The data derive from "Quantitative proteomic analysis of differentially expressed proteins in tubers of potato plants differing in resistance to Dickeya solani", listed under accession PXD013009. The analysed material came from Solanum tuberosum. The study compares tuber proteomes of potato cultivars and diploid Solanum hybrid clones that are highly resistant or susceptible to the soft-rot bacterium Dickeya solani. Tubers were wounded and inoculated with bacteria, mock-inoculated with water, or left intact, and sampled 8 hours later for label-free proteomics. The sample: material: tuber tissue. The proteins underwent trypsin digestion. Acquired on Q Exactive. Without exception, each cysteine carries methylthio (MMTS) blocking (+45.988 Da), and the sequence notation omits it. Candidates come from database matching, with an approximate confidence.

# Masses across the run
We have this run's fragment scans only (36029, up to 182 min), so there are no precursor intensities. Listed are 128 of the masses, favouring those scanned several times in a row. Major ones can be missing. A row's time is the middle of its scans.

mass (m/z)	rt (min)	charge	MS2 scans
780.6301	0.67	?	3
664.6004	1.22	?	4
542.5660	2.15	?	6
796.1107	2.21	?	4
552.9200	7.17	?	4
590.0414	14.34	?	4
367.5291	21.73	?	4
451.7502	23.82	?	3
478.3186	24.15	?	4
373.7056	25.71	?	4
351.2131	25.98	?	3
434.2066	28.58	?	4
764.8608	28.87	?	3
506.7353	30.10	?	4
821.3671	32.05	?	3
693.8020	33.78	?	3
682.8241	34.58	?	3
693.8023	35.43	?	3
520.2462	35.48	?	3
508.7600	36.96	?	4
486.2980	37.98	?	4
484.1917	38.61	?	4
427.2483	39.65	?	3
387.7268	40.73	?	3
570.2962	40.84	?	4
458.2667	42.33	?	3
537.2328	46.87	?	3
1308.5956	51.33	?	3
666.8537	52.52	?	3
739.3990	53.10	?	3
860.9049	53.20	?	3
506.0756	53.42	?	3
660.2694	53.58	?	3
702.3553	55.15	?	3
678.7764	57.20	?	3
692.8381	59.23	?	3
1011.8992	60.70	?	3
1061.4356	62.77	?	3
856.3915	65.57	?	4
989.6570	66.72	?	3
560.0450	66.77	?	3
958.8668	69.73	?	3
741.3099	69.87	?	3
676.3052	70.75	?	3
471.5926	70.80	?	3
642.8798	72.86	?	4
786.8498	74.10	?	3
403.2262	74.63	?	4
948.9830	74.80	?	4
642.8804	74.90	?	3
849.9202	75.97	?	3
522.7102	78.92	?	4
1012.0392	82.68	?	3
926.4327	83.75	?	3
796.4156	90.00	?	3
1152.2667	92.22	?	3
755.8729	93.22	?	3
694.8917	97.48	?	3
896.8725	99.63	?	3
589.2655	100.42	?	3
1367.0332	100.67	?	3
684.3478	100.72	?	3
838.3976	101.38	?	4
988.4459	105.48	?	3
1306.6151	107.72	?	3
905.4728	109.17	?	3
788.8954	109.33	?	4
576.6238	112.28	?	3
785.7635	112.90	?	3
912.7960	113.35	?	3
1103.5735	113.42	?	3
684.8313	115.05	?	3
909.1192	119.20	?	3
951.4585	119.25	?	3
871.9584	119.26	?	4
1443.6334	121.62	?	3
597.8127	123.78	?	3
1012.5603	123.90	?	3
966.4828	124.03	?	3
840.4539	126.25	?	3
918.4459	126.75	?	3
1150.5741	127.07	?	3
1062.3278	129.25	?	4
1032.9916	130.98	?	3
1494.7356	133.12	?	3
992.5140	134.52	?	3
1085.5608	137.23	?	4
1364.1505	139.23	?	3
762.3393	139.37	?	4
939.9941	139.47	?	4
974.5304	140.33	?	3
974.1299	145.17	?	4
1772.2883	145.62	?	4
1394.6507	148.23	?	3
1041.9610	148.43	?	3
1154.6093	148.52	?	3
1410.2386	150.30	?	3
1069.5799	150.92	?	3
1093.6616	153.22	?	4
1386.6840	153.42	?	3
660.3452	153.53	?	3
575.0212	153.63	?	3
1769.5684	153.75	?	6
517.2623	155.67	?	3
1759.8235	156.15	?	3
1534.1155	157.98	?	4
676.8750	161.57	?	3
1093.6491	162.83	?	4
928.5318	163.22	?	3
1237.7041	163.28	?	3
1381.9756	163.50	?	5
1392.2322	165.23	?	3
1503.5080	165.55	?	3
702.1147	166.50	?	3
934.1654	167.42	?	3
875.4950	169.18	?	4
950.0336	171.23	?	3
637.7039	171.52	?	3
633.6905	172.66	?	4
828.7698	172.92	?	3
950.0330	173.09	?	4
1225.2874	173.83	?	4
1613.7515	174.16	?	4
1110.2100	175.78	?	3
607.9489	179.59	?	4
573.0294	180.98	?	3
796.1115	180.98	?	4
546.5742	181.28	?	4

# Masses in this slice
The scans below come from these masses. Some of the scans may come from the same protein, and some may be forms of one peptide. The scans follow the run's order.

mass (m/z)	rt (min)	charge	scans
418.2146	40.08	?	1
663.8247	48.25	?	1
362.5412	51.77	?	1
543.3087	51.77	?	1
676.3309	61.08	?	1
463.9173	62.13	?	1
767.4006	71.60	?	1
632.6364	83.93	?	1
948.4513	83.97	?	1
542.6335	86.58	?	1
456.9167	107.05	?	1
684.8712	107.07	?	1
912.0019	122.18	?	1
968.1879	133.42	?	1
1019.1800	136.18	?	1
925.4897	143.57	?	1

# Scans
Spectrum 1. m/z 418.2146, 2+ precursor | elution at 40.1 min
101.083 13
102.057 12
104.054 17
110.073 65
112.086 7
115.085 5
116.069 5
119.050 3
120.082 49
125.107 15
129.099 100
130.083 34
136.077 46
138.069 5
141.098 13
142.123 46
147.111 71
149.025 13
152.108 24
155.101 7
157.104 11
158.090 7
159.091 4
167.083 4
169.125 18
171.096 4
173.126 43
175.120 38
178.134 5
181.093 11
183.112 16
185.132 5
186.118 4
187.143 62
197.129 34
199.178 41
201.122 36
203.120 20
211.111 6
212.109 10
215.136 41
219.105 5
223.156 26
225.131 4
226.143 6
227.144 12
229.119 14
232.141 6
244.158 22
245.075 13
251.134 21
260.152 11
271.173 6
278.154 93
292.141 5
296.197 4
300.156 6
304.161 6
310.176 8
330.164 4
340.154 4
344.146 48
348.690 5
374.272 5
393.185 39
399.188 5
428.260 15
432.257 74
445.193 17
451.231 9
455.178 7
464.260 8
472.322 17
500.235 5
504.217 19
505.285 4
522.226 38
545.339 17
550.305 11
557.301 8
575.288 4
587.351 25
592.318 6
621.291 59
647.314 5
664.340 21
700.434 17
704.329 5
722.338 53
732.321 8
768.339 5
Peptide: LTVEDMK
Estimated probability: 95%
Fragment matches: imm(M) at 104.054 | y1 at 147.111 | a2 at 187.143 | b2-H2O at 197.129 | b2 at 215.136 | y2 at 278.154 | b3-H2O at 296.197 | int(TVE) at 330.164 | int(VED) at 344.146 | y3 at 393.185 | int(TVED) at 445.193 | y4-H2O at 504.217 | y4 at 522.226 | y5 at 621.291 | y6-H2O at 704.329 | y6 at 722.338

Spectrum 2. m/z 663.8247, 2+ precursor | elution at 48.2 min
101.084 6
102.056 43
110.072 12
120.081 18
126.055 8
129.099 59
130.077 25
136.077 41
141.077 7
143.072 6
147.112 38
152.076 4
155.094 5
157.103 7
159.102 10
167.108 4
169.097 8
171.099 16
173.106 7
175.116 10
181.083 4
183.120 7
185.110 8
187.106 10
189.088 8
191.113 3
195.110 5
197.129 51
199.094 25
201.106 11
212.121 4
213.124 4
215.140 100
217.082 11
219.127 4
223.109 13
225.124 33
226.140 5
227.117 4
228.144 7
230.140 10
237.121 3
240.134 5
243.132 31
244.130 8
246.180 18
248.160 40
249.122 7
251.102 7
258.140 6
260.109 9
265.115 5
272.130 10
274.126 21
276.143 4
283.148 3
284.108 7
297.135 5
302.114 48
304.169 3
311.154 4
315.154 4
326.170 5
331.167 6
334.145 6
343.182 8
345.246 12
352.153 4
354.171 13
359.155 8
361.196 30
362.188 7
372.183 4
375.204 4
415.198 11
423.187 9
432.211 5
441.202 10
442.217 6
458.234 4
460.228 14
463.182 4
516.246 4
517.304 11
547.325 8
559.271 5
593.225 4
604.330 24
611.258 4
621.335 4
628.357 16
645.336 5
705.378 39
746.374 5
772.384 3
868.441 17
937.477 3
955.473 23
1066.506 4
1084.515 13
Peptide: ELESYTSGDVVK
Estimated probability: 99%
Fragment matches: a1 at 102.056 | imm(Y) at 136.077 | y1 at 147.112 | a2 at 215.140 | b2-H2O at 225.124 | b2 at 243.132 | y2 at 246.180 | y3 at 345.246 | int(SYT) at 352.153 | b3-H2O at 354.171 | int(SGDV) at 359.155 | b3 at 372.183 | b4-H2O at 441.202 | y5 at 517.304 | y6 at 604.330 | y7 at 705.378 | y8 at 868.441 | y9-H2O at 937.477 | y9 at 955.473 | y10-H2O at 1066.506 | y10 at 1084.515

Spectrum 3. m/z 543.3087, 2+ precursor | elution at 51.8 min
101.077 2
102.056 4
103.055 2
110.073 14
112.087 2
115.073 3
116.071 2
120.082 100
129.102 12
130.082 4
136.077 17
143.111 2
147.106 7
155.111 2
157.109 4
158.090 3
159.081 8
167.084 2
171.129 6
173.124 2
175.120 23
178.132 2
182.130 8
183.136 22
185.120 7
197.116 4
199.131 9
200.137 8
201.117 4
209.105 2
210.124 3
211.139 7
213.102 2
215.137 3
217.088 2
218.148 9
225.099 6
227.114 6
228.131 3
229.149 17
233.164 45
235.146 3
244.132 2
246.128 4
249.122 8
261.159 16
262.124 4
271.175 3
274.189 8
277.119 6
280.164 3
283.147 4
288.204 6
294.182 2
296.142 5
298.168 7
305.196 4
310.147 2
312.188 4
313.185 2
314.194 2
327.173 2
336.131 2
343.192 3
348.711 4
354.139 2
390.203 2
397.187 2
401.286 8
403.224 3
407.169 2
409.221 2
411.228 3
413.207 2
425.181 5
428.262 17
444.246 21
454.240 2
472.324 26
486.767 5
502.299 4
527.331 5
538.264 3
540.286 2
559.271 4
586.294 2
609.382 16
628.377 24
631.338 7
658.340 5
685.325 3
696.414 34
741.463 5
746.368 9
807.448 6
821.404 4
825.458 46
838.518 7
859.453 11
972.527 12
Peptide: LFESHAILR
Estimated probability: 99%
Fragment matches: imm(E) at 102.056 | imm(H) at 110.073 | imm(R-NH3) at 112.087 | imm(F) at 120.082 | y1-H2O at 157.109 | y1-NH3 at 158.090 | y1 at 175.120 | int(HA) at 209.105 | int(SH) at 225.099 | a2 at 233.164 | int(FE-CO) at 249.122 | b2 at 261.159 | y2-NH3 at 271.175 | int(FE) at 277.119 | y2 at 288.204 | y5^2 at 305.196 | int(ESH-H2O) at 336.131 | y6^2 at 348.711 | int(ESH) at 354.139 | b3 at 390.203 | y3 at 401.286 | int(SHAI) at 409.221 | int(ESHA) at 425.181 | y4 at 472.324 | y8^2 at 486.767 | y5 at 609.382 | b6 at 685.325 | y6 at 696.414 | y7-H2O at 807.448 | y7 at 825.458 | y8 at 972.527

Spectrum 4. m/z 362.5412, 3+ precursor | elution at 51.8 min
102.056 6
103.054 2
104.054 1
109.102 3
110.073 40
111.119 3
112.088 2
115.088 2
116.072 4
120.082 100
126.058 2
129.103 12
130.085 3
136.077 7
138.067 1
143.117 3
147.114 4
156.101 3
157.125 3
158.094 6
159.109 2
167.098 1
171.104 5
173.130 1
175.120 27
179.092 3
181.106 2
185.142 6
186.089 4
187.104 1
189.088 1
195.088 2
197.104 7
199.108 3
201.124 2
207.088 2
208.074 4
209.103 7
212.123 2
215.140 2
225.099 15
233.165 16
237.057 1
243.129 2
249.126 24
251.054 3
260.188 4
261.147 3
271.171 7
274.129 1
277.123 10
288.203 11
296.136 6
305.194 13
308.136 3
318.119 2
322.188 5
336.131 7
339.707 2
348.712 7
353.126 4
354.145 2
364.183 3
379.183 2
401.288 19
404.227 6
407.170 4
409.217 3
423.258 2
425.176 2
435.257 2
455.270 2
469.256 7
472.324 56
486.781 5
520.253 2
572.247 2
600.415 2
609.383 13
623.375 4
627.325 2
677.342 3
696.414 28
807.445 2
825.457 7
The same neutral mass as scan 3, at another charge and at about the same time. The peaks in common include that scan's y2, y3, y4, y5, y5^2, y6, y6^2 and y7.
Peptide: LFESHAILR
Estimated probability: 99%
Fragment matches: imm(E) at 102.056 | imm(H) at 110.073 | imm(R-NH3) at 112.088 | imm(F) at 120.082 | y1-NH3 at 158.094 | y1 at 175.120 | int(SH-CO) at 197.104 | int(SH-H2O) at 207.088 | int(HA) at 209.103 | int(SH) at 225.099 | a2 at 233.165 | y2 at 288.203 | int(SHA) at 296.136 | y5^2 at 305.194 | int(HAI) at 322.188 | y6-H2O^2 at 339.707 | y6^2 at 348.712 | y3 at 401.288 | y7-H2O^2 at 404.227 | int(SHAI) at 409.217 | int(ESHA) at 425.176 | y4 at 472.324 | y5 at 609.383 | y6 at 696.414 | y7-H2O at 807.445 | y7 at 825.457

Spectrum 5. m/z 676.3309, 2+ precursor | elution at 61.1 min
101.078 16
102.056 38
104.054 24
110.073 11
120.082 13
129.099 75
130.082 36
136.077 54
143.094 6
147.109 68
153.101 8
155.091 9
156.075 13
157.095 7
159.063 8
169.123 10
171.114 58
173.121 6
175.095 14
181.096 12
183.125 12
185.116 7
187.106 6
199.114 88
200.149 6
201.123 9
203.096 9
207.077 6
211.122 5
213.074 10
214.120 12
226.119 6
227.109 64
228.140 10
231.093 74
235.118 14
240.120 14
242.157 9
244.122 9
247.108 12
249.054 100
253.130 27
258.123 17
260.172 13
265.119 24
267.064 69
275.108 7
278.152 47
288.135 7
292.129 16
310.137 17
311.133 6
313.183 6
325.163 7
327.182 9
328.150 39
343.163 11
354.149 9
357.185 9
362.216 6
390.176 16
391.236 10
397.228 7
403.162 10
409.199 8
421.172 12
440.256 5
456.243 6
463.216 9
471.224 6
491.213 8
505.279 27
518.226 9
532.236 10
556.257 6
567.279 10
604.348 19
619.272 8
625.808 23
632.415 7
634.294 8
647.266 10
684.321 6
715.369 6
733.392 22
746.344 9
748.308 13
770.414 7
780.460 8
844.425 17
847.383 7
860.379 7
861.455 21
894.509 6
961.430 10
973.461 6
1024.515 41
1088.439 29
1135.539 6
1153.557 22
Peptide: TPEYQEVNIMK
Estimated probability: 99%
Fragment matches: imm(E) at 102.056 | imm(M) at 104.054 | imm(Y) at 136.077 | a2 at 171.114 | b2-H2O at 181.096 | y2 at 278.152 | b3-H2O at 310.137 | b3 at 328.150 | int(EVN) at 343.163 | y3 at 391.236 | int(EYQ-H2O) at 403.162 | int(EYQ) at 421.172 | int(EVNI) at 456.243 | a4 at 463.216 | b4 at 491.213 | y4 at 505.279 | int(PEYQ) at 518.226 | y5 at 604.348 | b5 at 619.272 | y10^2 at 625.808 | int(PEYQE) at 647.266 | y6 at 733.392 | b6 at 748.308 | y7-NH3 at 844.425 | b7 at 847.383 | y7 at 861.455 | b8 at 961.430 | y8 at 1024.515 | y9-H2O at 1135.539 | y9 at 1153.557

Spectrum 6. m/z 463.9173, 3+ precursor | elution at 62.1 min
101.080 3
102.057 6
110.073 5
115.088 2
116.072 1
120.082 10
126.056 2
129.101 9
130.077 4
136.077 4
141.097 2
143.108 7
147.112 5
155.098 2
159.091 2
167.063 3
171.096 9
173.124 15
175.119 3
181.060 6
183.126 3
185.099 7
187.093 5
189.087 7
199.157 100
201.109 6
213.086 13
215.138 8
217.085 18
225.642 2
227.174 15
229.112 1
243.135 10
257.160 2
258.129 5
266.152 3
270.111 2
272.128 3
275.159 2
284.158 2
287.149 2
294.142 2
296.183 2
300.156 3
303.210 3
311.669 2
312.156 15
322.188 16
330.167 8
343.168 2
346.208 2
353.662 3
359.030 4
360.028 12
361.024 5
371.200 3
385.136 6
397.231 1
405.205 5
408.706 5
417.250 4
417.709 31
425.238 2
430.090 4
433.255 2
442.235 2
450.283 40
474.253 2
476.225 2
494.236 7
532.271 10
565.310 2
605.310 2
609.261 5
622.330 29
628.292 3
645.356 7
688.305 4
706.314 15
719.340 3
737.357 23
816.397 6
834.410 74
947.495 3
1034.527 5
Peptide: LIESLPDGDFRK
Estimated probability: 99%
Fragment matches: imm(F) at 120.082 | y1-H2O at 129.101 | y1 at 147.112 | y3^2 at 225.642 | b2 at 227.174 | y2 at 303.210 | y5^2 at 311.669 | int(IES-H2O) at 312.156 | int(IES) at 330.167 | int(PDGD) at 385.136 | y7-H2O^2 at 408.706 | y7^2 at 417.709 | b4-H2O at 425.238 | y3-NH3 at 433.255 | y3 at 450.283 | y8^2 at 474.253 | int(GDFR) at 476.225 | y4 at 565.310 | y5-NH3 at 605.310 | y5 at 622.330 | int(PDGDFR) at 688.305 | y6-H2O at 719.340 | y6 at 737.357 | y7-H2O at 816.397 | y7 at 834.410 | y8 at 947.495 | y9 at 1034.527

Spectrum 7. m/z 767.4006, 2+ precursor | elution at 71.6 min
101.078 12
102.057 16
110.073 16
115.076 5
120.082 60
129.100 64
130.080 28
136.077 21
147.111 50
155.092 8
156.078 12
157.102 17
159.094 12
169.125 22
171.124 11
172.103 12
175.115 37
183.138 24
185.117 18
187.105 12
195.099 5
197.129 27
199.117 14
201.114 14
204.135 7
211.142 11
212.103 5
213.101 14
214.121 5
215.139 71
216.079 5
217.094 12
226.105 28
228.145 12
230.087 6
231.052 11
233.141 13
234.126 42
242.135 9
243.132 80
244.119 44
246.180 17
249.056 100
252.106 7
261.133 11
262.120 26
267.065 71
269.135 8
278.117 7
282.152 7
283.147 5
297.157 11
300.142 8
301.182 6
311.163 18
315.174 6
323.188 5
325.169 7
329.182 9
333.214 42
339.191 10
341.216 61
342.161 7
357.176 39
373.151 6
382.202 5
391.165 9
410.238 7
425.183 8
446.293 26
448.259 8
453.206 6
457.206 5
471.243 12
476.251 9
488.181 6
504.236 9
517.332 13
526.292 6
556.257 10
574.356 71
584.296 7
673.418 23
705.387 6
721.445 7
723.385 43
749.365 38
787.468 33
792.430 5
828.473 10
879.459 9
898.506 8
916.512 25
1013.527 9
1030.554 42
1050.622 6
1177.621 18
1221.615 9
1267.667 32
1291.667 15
Peptide: IENFNENVGALSVK
Estimated probability: 99%
Fragment matches: imm(F) at 120.082 | y1 at 147.111 | a2 at 215.139 | b2 at 243.132 | y2 at 246.180 | a3 at 329.182 | y3 at 333.214 | int(VGAL) at 341.216 | b3 at 357.176 | y4 at 446.293 | int(NENV) at 457.206 | a4 at 476.251 | b4 at 504.236 | y5 at 517.332 | y6 at 574.356 | y7 at 673.418 | y8 at 787.468 | y9-H2O at 898.506 | y9 at 916.512 | y10-NH3 at 1013.527 | y10 at 1030.554 | y11 at 1177.621 | y12 at 1291.667

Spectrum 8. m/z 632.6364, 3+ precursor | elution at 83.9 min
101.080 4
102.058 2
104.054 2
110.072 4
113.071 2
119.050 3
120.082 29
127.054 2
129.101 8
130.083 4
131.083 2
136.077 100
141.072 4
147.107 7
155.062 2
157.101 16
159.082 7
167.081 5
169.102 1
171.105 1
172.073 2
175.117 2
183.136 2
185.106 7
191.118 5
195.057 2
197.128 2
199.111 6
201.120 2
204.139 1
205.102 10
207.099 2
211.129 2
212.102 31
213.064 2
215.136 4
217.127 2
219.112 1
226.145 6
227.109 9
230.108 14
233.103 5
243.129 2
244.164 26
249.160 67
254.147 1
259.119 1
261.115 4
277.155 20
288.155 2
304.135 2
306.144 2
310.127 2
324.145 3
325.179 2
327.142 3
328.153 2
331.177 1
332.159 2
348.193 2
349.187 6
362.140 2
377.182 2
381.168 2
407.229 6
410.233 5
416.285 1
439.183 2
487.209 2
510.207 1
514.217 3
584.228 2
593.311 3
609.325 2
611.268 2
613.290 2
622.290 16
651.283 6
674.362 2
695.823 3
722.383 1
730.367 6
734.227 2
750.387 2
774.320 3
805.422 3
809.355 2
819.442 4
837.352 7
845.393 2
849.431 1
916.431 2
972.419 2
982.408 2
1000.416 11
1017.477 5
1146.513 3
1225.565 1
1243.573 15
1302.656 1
Peptide: YLASAFPETADHWYPK
Estimated probability: 99%
Fragment matches: imm(H) at 110.072 | imm(F) at 120.082 | y1-H2O at 129.101 | imm(Y) at 136.077 | int(AF-CO) at 191.118 | int(AF) at 219.112 | y2 at 244.164 | a2 at 249.160 | b2 at 277.155 | int(SAF) at 306.144 | int(HW) at 324.145 | b3 at 348.193 | int(ASAF) at 377.182 | y3 at 407.229 | int(HWY) at 487.209 | int(ADHW) at 510.207 | int(PETAD) at 514.217 | y4 at 593.311 | y10-H2O^2 at 613.290 | y10^2 at 622.290 | y11^2 at 695.823 | a7 at 722.383 | y5 at 730.367 | b7 at 750.387 | y6 at 845.393 | y7 at 916.431 | y8 at 1017.477 | y9 at 1146.513 | y10-H2O at 1225.565 | y10 at 1243.573

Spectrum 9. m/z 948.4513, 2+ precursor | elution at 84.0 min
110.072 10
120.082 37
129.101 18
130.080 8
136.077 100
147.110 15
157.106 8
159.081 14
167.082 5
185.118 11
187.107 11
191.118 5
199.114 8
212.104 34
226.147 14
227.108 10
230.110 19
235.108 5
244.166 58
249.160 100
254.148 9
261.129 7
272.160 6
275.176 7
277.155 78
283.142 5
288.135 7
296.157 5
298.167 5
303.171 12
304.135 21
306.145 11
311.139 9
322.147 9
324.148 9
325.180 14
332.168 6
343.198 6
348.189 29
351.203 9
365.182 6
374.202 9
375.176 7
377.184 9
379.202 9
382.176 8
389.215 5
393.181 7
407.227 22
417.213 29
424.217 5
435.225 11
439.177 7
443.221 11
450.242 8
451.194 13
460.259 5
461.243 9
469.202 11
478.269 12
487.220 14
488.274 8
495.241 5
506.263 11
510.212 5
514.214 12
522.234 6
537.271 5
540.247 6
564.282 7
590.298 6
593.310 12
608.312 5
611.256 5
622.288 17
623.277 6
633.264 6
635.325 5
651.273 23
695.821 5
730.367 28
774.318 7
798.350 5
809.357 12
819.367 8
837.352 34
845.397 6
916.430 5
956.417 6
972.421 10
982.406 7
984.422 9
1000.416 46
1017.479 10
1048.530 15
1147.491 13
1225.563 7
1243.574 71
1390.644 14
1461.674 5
Same neutral mass as scan 8, at another charge and at about the same time. The peaks in common include that scan's y4, y5, y6, y7, y8, y10, y10^2 and y11^2.
Peptide: YLASAFPETADHWYPK
Estimated probability: 99%
Fragment matches: imm(H) at 110.072 | imm(F) at 120.082 | y1-H2O at 129.101 | imm(Y) at 136.077 | y1 at 147.110 | y2 at 244.166 | a2 at 249.160 | int(LAS-H2O) at 254.148 | int(LAS) at 272.160 | b2 at 277.155 | int(SAF-H2O) at 288.135 | int(SAF) at 306.145 | int(HW) at 324.148 | int(LASA) at 343.198 | b3 at 348.189 | int(ASAF) at 377.184 | y3 at 407.227 | b4-H2O at 417.213 | b4 at 435.225 | a5 at 478.269 | b5 at 506.263 | int(ADHW) at 510.212 | int(PETAD) at 514.214 | y4 at 593.310 | y10^2 at 622.288 | b6-H2O at 635.325 | int(PETADH) at 651.273 | y11^2 at 695.821 | y5 at 730.367 | y6 at 845.397 | y7 at 916.430 | y8 at 1017.479 | y10-H2O at 1225.563 | y10 at 1243.574 | y11 at 1390.644 | y12 at 1461.674

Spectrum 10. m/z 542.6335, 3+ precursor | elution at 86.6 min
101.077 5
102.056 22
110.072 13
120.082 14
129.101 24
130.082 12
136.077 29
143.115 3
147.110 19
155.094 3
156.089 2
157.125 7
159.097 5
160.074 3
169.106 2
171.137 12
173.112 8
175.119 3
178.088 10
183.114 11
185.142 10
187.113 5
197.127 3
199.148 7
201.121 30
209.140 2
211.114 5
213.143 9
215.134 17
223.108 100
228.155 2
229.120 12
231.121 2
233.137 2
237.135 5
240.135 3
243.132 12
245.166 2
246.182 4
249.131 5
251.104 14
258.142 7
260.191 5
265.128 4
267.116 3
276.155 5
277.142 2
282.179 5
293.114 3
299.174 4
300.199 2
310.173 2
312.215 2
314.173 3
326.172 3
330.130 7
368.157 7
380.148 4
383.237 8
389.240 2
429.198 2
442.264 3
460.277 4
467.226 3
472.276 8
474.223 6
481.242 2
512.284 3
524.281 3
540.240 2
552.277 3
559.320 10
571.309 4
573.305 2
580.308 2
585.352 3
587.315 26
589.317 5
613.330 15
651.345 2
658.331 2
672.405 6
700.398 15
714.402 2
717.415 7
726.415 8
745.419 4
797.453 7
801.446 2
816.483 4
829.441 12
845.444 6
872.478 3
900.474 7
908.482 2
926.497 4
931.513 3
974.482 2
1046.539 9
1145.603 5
Peptide: TRESLLEALTEHVK
Estimated probability: 99%
Fragment matches: imm(E) at 102.056 | imm(H) at 110.072 | y1-H2O at 129.101 | y2 at 246.182 | y3 at 383.237 | y4 at 512.284 | a5 at 559.320 | b5 at 587.315 | y5 at 613.330 | a6 at 672.405 | b6 at 700.398 | y6 at 726.415 | y7 at 797.453 | a7 at 801.446 | b7 at 829.441 | a8 at 872.478 | b8 at 900.474 | y8-H2O at 908.482 | y8 at 926.497
Further peaks fit a co-eluting peptide: SYEVVDDVKEALEK (3+), giving b2 at 251.104 | y2 at 276.155 | b3 at 380.148 | y3 at 389.240 | y4 at 460.277 | y5 at 589.317 | y6 at 717.415 | y7 at 816.483 | y8 at 931.513 | y9 at 1046.539 | y10 at 1145.603

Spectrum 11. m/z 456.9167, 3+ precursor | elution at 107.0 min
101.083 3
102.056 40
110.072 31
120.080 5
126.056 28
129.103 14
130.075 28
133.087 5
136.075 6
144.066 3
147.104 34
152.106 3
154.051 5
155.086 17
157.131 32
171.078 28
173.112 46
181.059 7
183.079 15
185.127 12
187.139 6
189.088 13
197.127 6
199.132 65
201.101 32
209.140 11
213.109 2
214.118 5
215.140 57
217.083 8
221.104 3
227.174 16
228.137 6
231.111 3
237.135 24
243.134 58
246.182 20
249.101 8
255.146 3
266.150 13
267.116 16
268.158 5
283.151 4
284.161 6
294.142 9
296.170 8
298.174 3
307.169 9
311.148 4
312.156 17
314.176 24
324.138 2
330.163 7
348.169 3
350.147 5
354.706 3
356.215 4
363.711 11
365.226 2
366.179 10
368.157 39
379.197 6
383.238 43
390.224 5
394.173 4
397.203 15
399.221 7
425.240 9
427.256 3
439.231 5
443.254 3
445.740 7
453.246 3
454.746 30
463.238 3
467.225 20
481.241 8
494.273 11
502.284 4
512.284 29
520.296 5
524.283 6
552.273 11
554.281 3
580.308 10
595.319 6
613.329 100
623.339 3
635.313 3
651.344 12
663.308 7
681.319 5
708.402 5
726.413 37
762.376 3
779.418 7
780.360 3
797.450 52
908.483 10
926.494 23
Compared with scan 10, this peptide measures about 257.15 Da lighter. The peaks in common include scan 10's y2, y3, y4, y5, y6, y7 and y8. Moved by the same mass: scan 10's b5 to 330.163 (b3 here), b6 to 443.254 (b4 here).
Peptide: ESLLEALTEHVK
Estimated probability: 99%
Fragment matches: a1 at 102.056 | imm(H) at 110.072 | y1-H2O at 129.103 | a2 at 189.088 | b2 at 217.083 | y2 at 246.182 | y5^2 at 307.169 | b3-H2O at 312.156 | b3 at 330.163 | int(EHV-H2O) at 348.169 | int(TEH-H2O) at 350.147 | y6-H2O^2 at 354.706 | y6^2 at 363.711 | int(EHV) at 366.179 | int(TEH) at 368.157 | y3 at 383.238 | y7-H2O^2 at 390.224 | b4-H2O at 425.240 | int(LLEA) at 427.256 | b4 at 443.254 | y8-H2O^2 at 454.746 | int(TEHV) at 467.225 | int(LTEH) at 481.241 | y4-H2O at 494.273 | y4 at 512.284 | y9^2 at 520.296 | b5-H2O at 554.281 | y5-H2O at 595.319 | y5 at 613.329 | y6-H2O at 708.402 | y6 at 726.413 | y7 at 797.450 | y8-H2O at 908.483 | y8 at 926.494

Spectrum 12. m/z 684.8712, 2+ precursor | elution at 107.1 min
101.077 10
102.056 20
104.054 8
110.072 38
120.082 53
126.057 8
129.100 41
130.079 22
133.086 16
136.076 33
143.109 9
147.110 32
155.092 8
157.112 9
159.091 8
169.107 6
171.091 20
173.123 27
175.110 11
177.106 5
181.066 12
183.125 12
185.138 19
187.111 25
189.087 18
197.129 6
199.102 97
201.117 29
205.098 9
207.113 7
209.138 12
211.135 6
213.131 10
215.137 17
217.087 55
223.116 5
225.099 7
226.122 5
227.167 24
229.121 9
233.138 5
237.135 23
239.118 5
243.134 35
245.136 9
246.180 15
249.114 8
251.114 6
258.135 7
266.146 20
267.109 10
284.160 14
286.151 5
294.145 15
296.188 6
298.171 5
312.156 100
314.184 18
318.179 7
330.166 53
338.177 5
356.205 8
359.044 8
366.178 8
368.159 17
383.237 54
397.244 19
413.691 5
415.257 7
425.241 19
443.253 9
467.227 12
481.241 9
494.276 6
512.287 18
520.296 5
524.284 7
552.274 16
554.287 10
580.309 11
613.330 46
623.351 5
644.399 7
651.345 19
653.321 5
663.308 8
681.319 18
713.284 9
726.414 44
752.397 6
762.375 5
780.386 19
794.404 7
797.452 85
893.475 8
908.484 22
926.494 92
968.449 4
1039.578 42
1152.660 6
The same neutral mass as scan 11, in a different charge state and at about the same time. Shared peaks include that scan's y2, y3, y4, y5, y6, y7, y8 and y9^2.
Peptide: ESLLEALTEHVK
Estimated probability: 99%
Fragment matches: a1 at 102.056 | imm(H) at 110.072 | y1 at 147.110 | a2 at 189.087 | y2 at 246.180 | b3-H2O at 312.156 | b3 at 330.166 | int(EHV) at 366.178 | int(TEH) at 368.159 | y3 at 383.237 | a4 at 415.257 | b4-H2O at 425.241 | b4 at 443.253 | int(TEHV) at 467.227 | int(LTEH) at 481.241 | y4-H2O at 494.276 | y4 at 512.287 | y9^2 at 520.296 | b5-H2O at 554.287 | y5 at 613.330 | y6 at 726.414 | y7 at 797.452 | y8-H2O at 908.484 | y8 at 926.494 | y9 at 1039.578 | y10 at 1152.660

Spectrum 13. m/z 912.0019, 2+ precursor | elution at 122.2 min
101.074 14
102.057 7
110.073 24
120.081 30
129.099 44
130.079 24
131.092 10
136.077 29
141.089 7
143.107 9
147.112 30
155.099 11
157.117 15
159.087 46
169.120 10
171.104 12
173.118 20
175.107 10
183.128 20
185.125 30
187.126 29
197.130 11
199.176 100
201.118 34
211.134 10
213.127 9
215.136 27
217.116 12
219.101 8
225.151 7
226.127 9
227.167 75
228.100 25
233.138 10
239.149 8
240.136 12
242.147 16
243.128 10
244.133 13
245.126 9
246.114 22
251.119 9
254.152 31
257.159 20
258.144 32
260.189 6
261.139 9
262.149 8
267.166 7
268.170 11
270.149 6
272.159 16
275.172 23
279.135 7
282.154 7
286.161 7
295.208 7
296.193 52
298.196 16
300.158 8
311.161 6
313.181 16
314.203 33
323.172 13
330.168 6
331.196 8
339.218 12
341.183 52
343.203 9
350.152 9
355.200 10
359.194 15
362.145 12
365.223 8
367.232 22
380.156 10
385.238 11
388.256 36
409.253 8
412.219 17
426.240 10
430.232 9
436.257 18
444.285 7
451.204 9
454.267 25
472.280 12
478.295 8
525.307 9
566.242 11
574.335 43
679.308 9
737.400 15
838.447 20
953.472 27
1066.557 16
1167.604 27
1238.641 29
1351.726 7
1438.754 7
Peptide: LLSASLATIDTYWLQK
Estimated probability: 99%
Fragment matches: imm(Y) at 136.077 | y1 at 147.112 | int(LSA-H2O) at 254.152 | y2-H2O at 257.159 | y2-NH3 at 258.144 | int(LSA) at 272.159 | y2 at 275.172 | b3-H2O at 296.193 | b3 at 314.203 | int(TID) at 330.168 | int(LSAS) at 359.194 | b4-H2O at 367.232 | y3 at 388.256 | a5 at 444.285 | b5-H2O at 454.267 | b5 at 472.280 | y4 at 574.335 | y5 at 737.400 | y6 at 838.447 | y7 at 953.472 | y8 at 1066.557 | y9 at 1167.604 | y10 at 1238.641 | y11 at 1351.726 | y12 at 1438.754

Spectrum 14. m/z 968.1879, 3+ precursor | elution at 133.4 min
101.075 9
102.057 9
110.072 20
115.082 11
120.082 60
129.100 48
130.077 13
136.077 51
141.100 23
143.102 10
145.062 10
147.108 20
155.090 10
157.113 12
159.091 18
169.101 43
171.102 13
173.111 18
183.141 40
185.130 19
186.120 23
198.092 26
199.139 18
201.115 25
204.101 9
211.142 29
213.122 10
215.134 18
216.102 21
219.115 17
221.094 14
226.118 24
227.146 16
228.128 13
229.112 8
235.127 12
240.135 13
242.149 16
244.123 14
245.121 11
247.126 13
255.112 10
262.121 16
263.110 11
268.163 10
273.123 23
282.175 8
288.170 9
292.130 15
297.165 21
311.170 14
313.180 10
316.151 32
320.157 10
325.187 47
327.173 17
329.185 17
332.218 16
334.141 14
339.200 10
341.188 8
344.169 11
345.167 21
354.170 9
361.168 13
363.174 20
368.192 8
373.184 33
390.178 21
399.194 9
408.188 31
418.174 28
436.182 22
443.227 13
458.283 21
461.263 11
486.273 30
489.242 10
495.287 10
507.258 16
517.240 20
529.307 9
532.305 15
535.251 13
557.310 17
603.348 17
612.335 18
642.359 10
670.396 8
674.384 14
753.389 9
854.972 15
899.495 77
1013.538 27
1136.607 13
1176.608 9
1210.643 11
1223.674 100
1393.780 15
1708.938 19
Peptide: GSAGYVFNTILAPAFGLPLNPQAAAEGKK
Estimated probability: 99%
Fragment matches: imm(F) at 120.082 | imm(Y) at 136.077 | b2 at 145.062 | int(APA) at 240.135 | b4-H2O at 255.112 | int(GLP) at 268.163 | b4 at 273.123 | int(AGY) at 292.130 | int(PLN) at 325.187 | y7-NH3^2 at 329.185 | int(PQAA) at 368.192 | int(PAFG) at 373.184 | a5 at 408.188 | b5-H2O at 418.174 | b5 at 436.182 | int(PAFGL) at 486.273 | a6 at 507.258 | b6-H2O at 517.240 | y5 at 532.305 | b6 at 535.251 | y6 at 603.348 | y12^2 at 612.335 | y7 at 674.384 | y17^2 at 854.972 | y9 at 899.495 | y10 at 1013.538 | b12-H2O at 1176.608 | y12 at 1223.674 | y14 at 1393.780 | y17 at 1708.938

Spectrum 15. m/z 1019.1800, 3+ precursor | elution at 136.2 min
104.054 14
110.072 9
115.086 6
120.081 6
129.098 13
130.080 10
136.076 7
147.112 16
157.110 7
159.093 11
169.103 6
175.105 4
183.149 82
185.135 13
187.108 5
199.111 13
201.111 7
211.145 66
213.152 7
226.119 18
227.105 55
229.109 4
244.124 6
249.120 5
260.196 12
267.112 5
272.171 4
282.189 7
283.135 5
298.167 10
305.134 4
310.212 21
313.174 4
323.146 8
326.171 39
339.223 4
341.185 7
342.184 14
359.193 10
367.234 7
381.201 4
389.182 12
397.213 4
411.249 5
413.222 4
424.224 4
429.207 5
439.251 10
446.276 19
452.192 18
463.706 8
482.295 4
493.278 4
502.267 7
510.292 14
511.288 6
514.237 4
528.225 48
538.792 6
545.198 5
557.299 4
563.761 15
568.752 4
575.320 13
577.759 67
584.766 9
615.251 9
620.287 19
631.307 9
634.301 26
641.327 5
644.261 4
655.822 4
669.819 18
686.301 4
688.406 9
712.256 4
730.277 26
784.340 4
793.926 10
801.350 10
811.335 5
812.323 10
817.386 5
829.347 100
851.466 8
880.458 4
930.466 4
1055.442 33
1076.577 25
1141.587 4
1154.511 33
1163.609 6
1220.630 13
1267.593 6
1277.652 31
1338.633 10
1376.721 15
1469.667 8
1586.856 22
Peptide: ANHEYDVPEVIAMPIVGGSPQYLEWLK
Estimated probability: 99%
Fragment matches: imm(M) at 104.054 | imm(H) at 110.072 | imm(Y) at 136.076 | y1 at 147.112 | imm(W) at 159.093 | int(PI-CO) at 183.149 | int(PI) at 211.145 | int(PQ) at 226.119 | int(PE) at 227.105 | y2 at 260.196 | b3-H2O at 305.134 | int(PIV) at 310.212 | b3 at 323.146 | int(VPE) at 326.171 | int(MPI) at 342.184 | int(PIVG) at 367.234 | int(PQY) at 389.182 | int(IAMP) at 413.222 | y3 at 446.276 | b4 at 452.192 | b8^2 at 463.706 | int(PQYL) at 502.267 | int(PEVIA) at 510.292 | int(PIVGGS) at 511.288 | b9^2 at 528.225 | y8^2 at 538.792 | int(HEYD) at 545.198 | b10-H2O^2 at 568.752 | y4 at 575.320 | b10^2 at 577.759 | b5 at 615.251 | int(PQYLE) at 631.307 | b11^2 at 634.301 | b12^2 at 669.819 | y5 at 688.406 | b6 at 730.277 | y14^2 at 793.926 | a7 at 801.350 | b7-H2O at 811.335 | b7-NH3 at 812.323 | int(PQYLEW) at 817.386 | b7 at 829.347 | y6 at 851.466 | b9 at 1055.442 | y8 at 1076.577 | b10 at 1154.511 | y9 at 1163.609 | y10 at 1220.630 | b11 at 1267.593 | y11 at 1277.652 | b12 at 1338.633 | y12 at 1376.721 | b13 at 1469.667 | y14 at 1586.856

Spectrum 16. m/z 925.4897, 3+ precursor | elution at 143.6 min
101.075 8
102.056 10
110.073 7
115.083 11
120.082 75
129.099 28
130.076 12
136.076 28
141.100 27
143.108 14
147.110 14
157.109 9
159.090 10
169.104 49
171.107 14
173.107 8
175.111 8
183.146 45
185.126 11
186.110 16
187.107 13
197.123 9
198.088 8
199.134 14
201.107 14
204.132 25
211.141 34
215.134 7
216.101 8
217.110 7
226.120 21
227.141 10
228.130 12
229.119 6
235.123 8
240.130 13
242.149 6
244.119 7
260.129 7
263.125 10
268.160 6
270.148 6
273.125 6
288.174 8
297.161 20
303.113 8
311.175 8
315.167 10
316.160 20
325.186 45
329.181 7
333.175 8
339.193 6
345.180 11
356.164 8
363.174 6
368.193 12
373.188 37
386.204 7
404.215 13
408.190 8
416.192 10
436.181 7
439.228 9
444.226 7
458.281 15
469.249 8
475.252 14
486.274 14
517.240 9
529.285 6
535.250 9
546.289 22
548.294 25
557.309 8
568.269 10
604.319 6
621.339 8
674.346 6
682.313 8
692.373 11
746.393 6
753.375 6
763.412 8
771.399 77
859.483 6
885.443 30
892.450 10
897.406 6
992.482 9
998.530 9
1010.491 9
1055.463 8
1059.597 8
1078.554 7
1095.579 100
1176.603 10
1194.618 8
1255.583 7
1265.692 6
Compared with scan 14, this peptide measures about 128.09 Da lighter. Shared peaks include that scan's b5 and b6. Moved by the same mass: scan 14's y5 to 404.215 (y4 here), y6 to 475.252 (y5 here), y7 to 546.289 (y6 here), y9 to 771.399 (y8 here), y10 to 885.443 (y9 here).
Peptide: GSAGYVFNTILAPAFGLPLNPQAAAEGK
Estimated probability: 99%
Fragment matches: imm(E) at 102.056 | imm(F) at 120.082 | imm(Y) at 136.076 | y1 at 147.110 | y2-NH3 at 187.107 | b3-H2O at 198.088 | y2 at 204.132 | b3 at 216.101 | int(PQ) at 226.120 | y5-H2O^2 at 229.119 | y3-H2O at 315.167 | int(PLN) at 325.186 | int(NTI) at 329.181 | y3 at 333.175 | int(PQAA) at 368.193 | int(PAFG) at 373.188 | y8^2 at 386.204 | y4 at 404.215 | a5 at 408.190 | b5 at 436.181 | int(PQAAA) at 439.228 | y5 at 475.252 | int(PAFGL) at 486.274 | b6-H2O at 517.240 | b6 at 535.250 | y6 at 546.289 | y11^2 at 548.294 | int(PQAAAE) at 568.269 | int(PLNPQA) at 621.339 | y7 at 674.346 | b7 at 682.313 | y8 at 771.399 | y9 at 885.443 | b9 at 897.406 | b10-H2O at 992.482 | y10 at 998.530 | b10 at 1010.491 | y11-NH3 at 1078.554 | y11 at 1095.579 | b12-H2O at 1176.603 | b12 at 1194.618 | y13 at 1265.692

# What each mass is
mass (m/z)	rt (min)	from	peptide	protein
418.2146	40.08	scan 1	LTVEDMK	Aldo/keto reductase 2 (M0ZQP4)
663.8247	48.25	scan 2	ELESYTSGDVVK	Aldo/keto reductase 2 (M0ZQP4)
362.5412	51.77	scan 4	LFESHAILR	glutathione transferase (M1A1R9)
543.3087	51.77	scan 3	LFESHAILR	glutathione transferase (M1A1R9)
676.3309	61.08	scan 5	TPEYQEVNIMK	glutathione transferase (M1A1R9)
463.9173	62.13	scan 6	LIESLPDGDFRK	Aldo/keto reductase 2 (M0ZQP4)
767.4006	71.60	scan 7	IENFNENVGALSVK	Aldo/keto reductase 2 (M0ZQP4)
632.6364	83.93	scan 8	YLASAFPETADHWYPK	glutathione transferase (M1A1R9)
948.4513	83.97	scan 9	YLASAFPETADHWYPK	glutathione transferase (M1A1R9)
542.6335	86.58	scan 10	TRESLLEALTEHVK	Protein CutA, chloroplastic (A0ABQ7V493)
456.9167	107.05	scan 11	ESLLEALTEHVK	Protein CutA, chloroplastic (A0ABQ7V493)
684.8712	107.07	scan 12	ESLLEALTEHVK	Protein CutA, chloroplastic (A0ABQ7V493)
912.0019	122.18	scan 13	LLSASLATIDTYWLQK	glutathione transferase (M1A1R9)
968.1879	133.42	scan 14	GSAGYVFNTILAPAFGLPLNPQAAAEGKK	glutathione transferase (M1A1R9)
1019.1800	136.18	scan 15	ANHEYDVPEVIAMPIVGGSPQYLEWLK	Protein CutA, chloroplastic (A0ABQ7V493)
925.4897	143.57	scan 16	GSAGYVFNTILAPAFGLPLNPQAAAEGK	glutathione transferase (M1A1R9)

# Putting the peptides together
- Scans 1, 2, 6 and 7: 4 peptides of Aldo/keto reductase 2 (LOC102579606, M0ZQP4). These scans cover residues 223-234 and 289-321 of its 345 residues.
- Scans 3, 4, 5, 8, 9, 13, 14 and 16: 6 peptides of glutathione transferase (LOC102599650, M1A1R9). These scans cover residues 42-52, 64-88 and 110-154 of its 236 residues.
- Scans 10, 11, 12 and 15: 3 peptides of Protein CutA, chloroplastic (KY290_022408, A0ABQ7V493). These scans cover residues 137-177 of its 183 residues.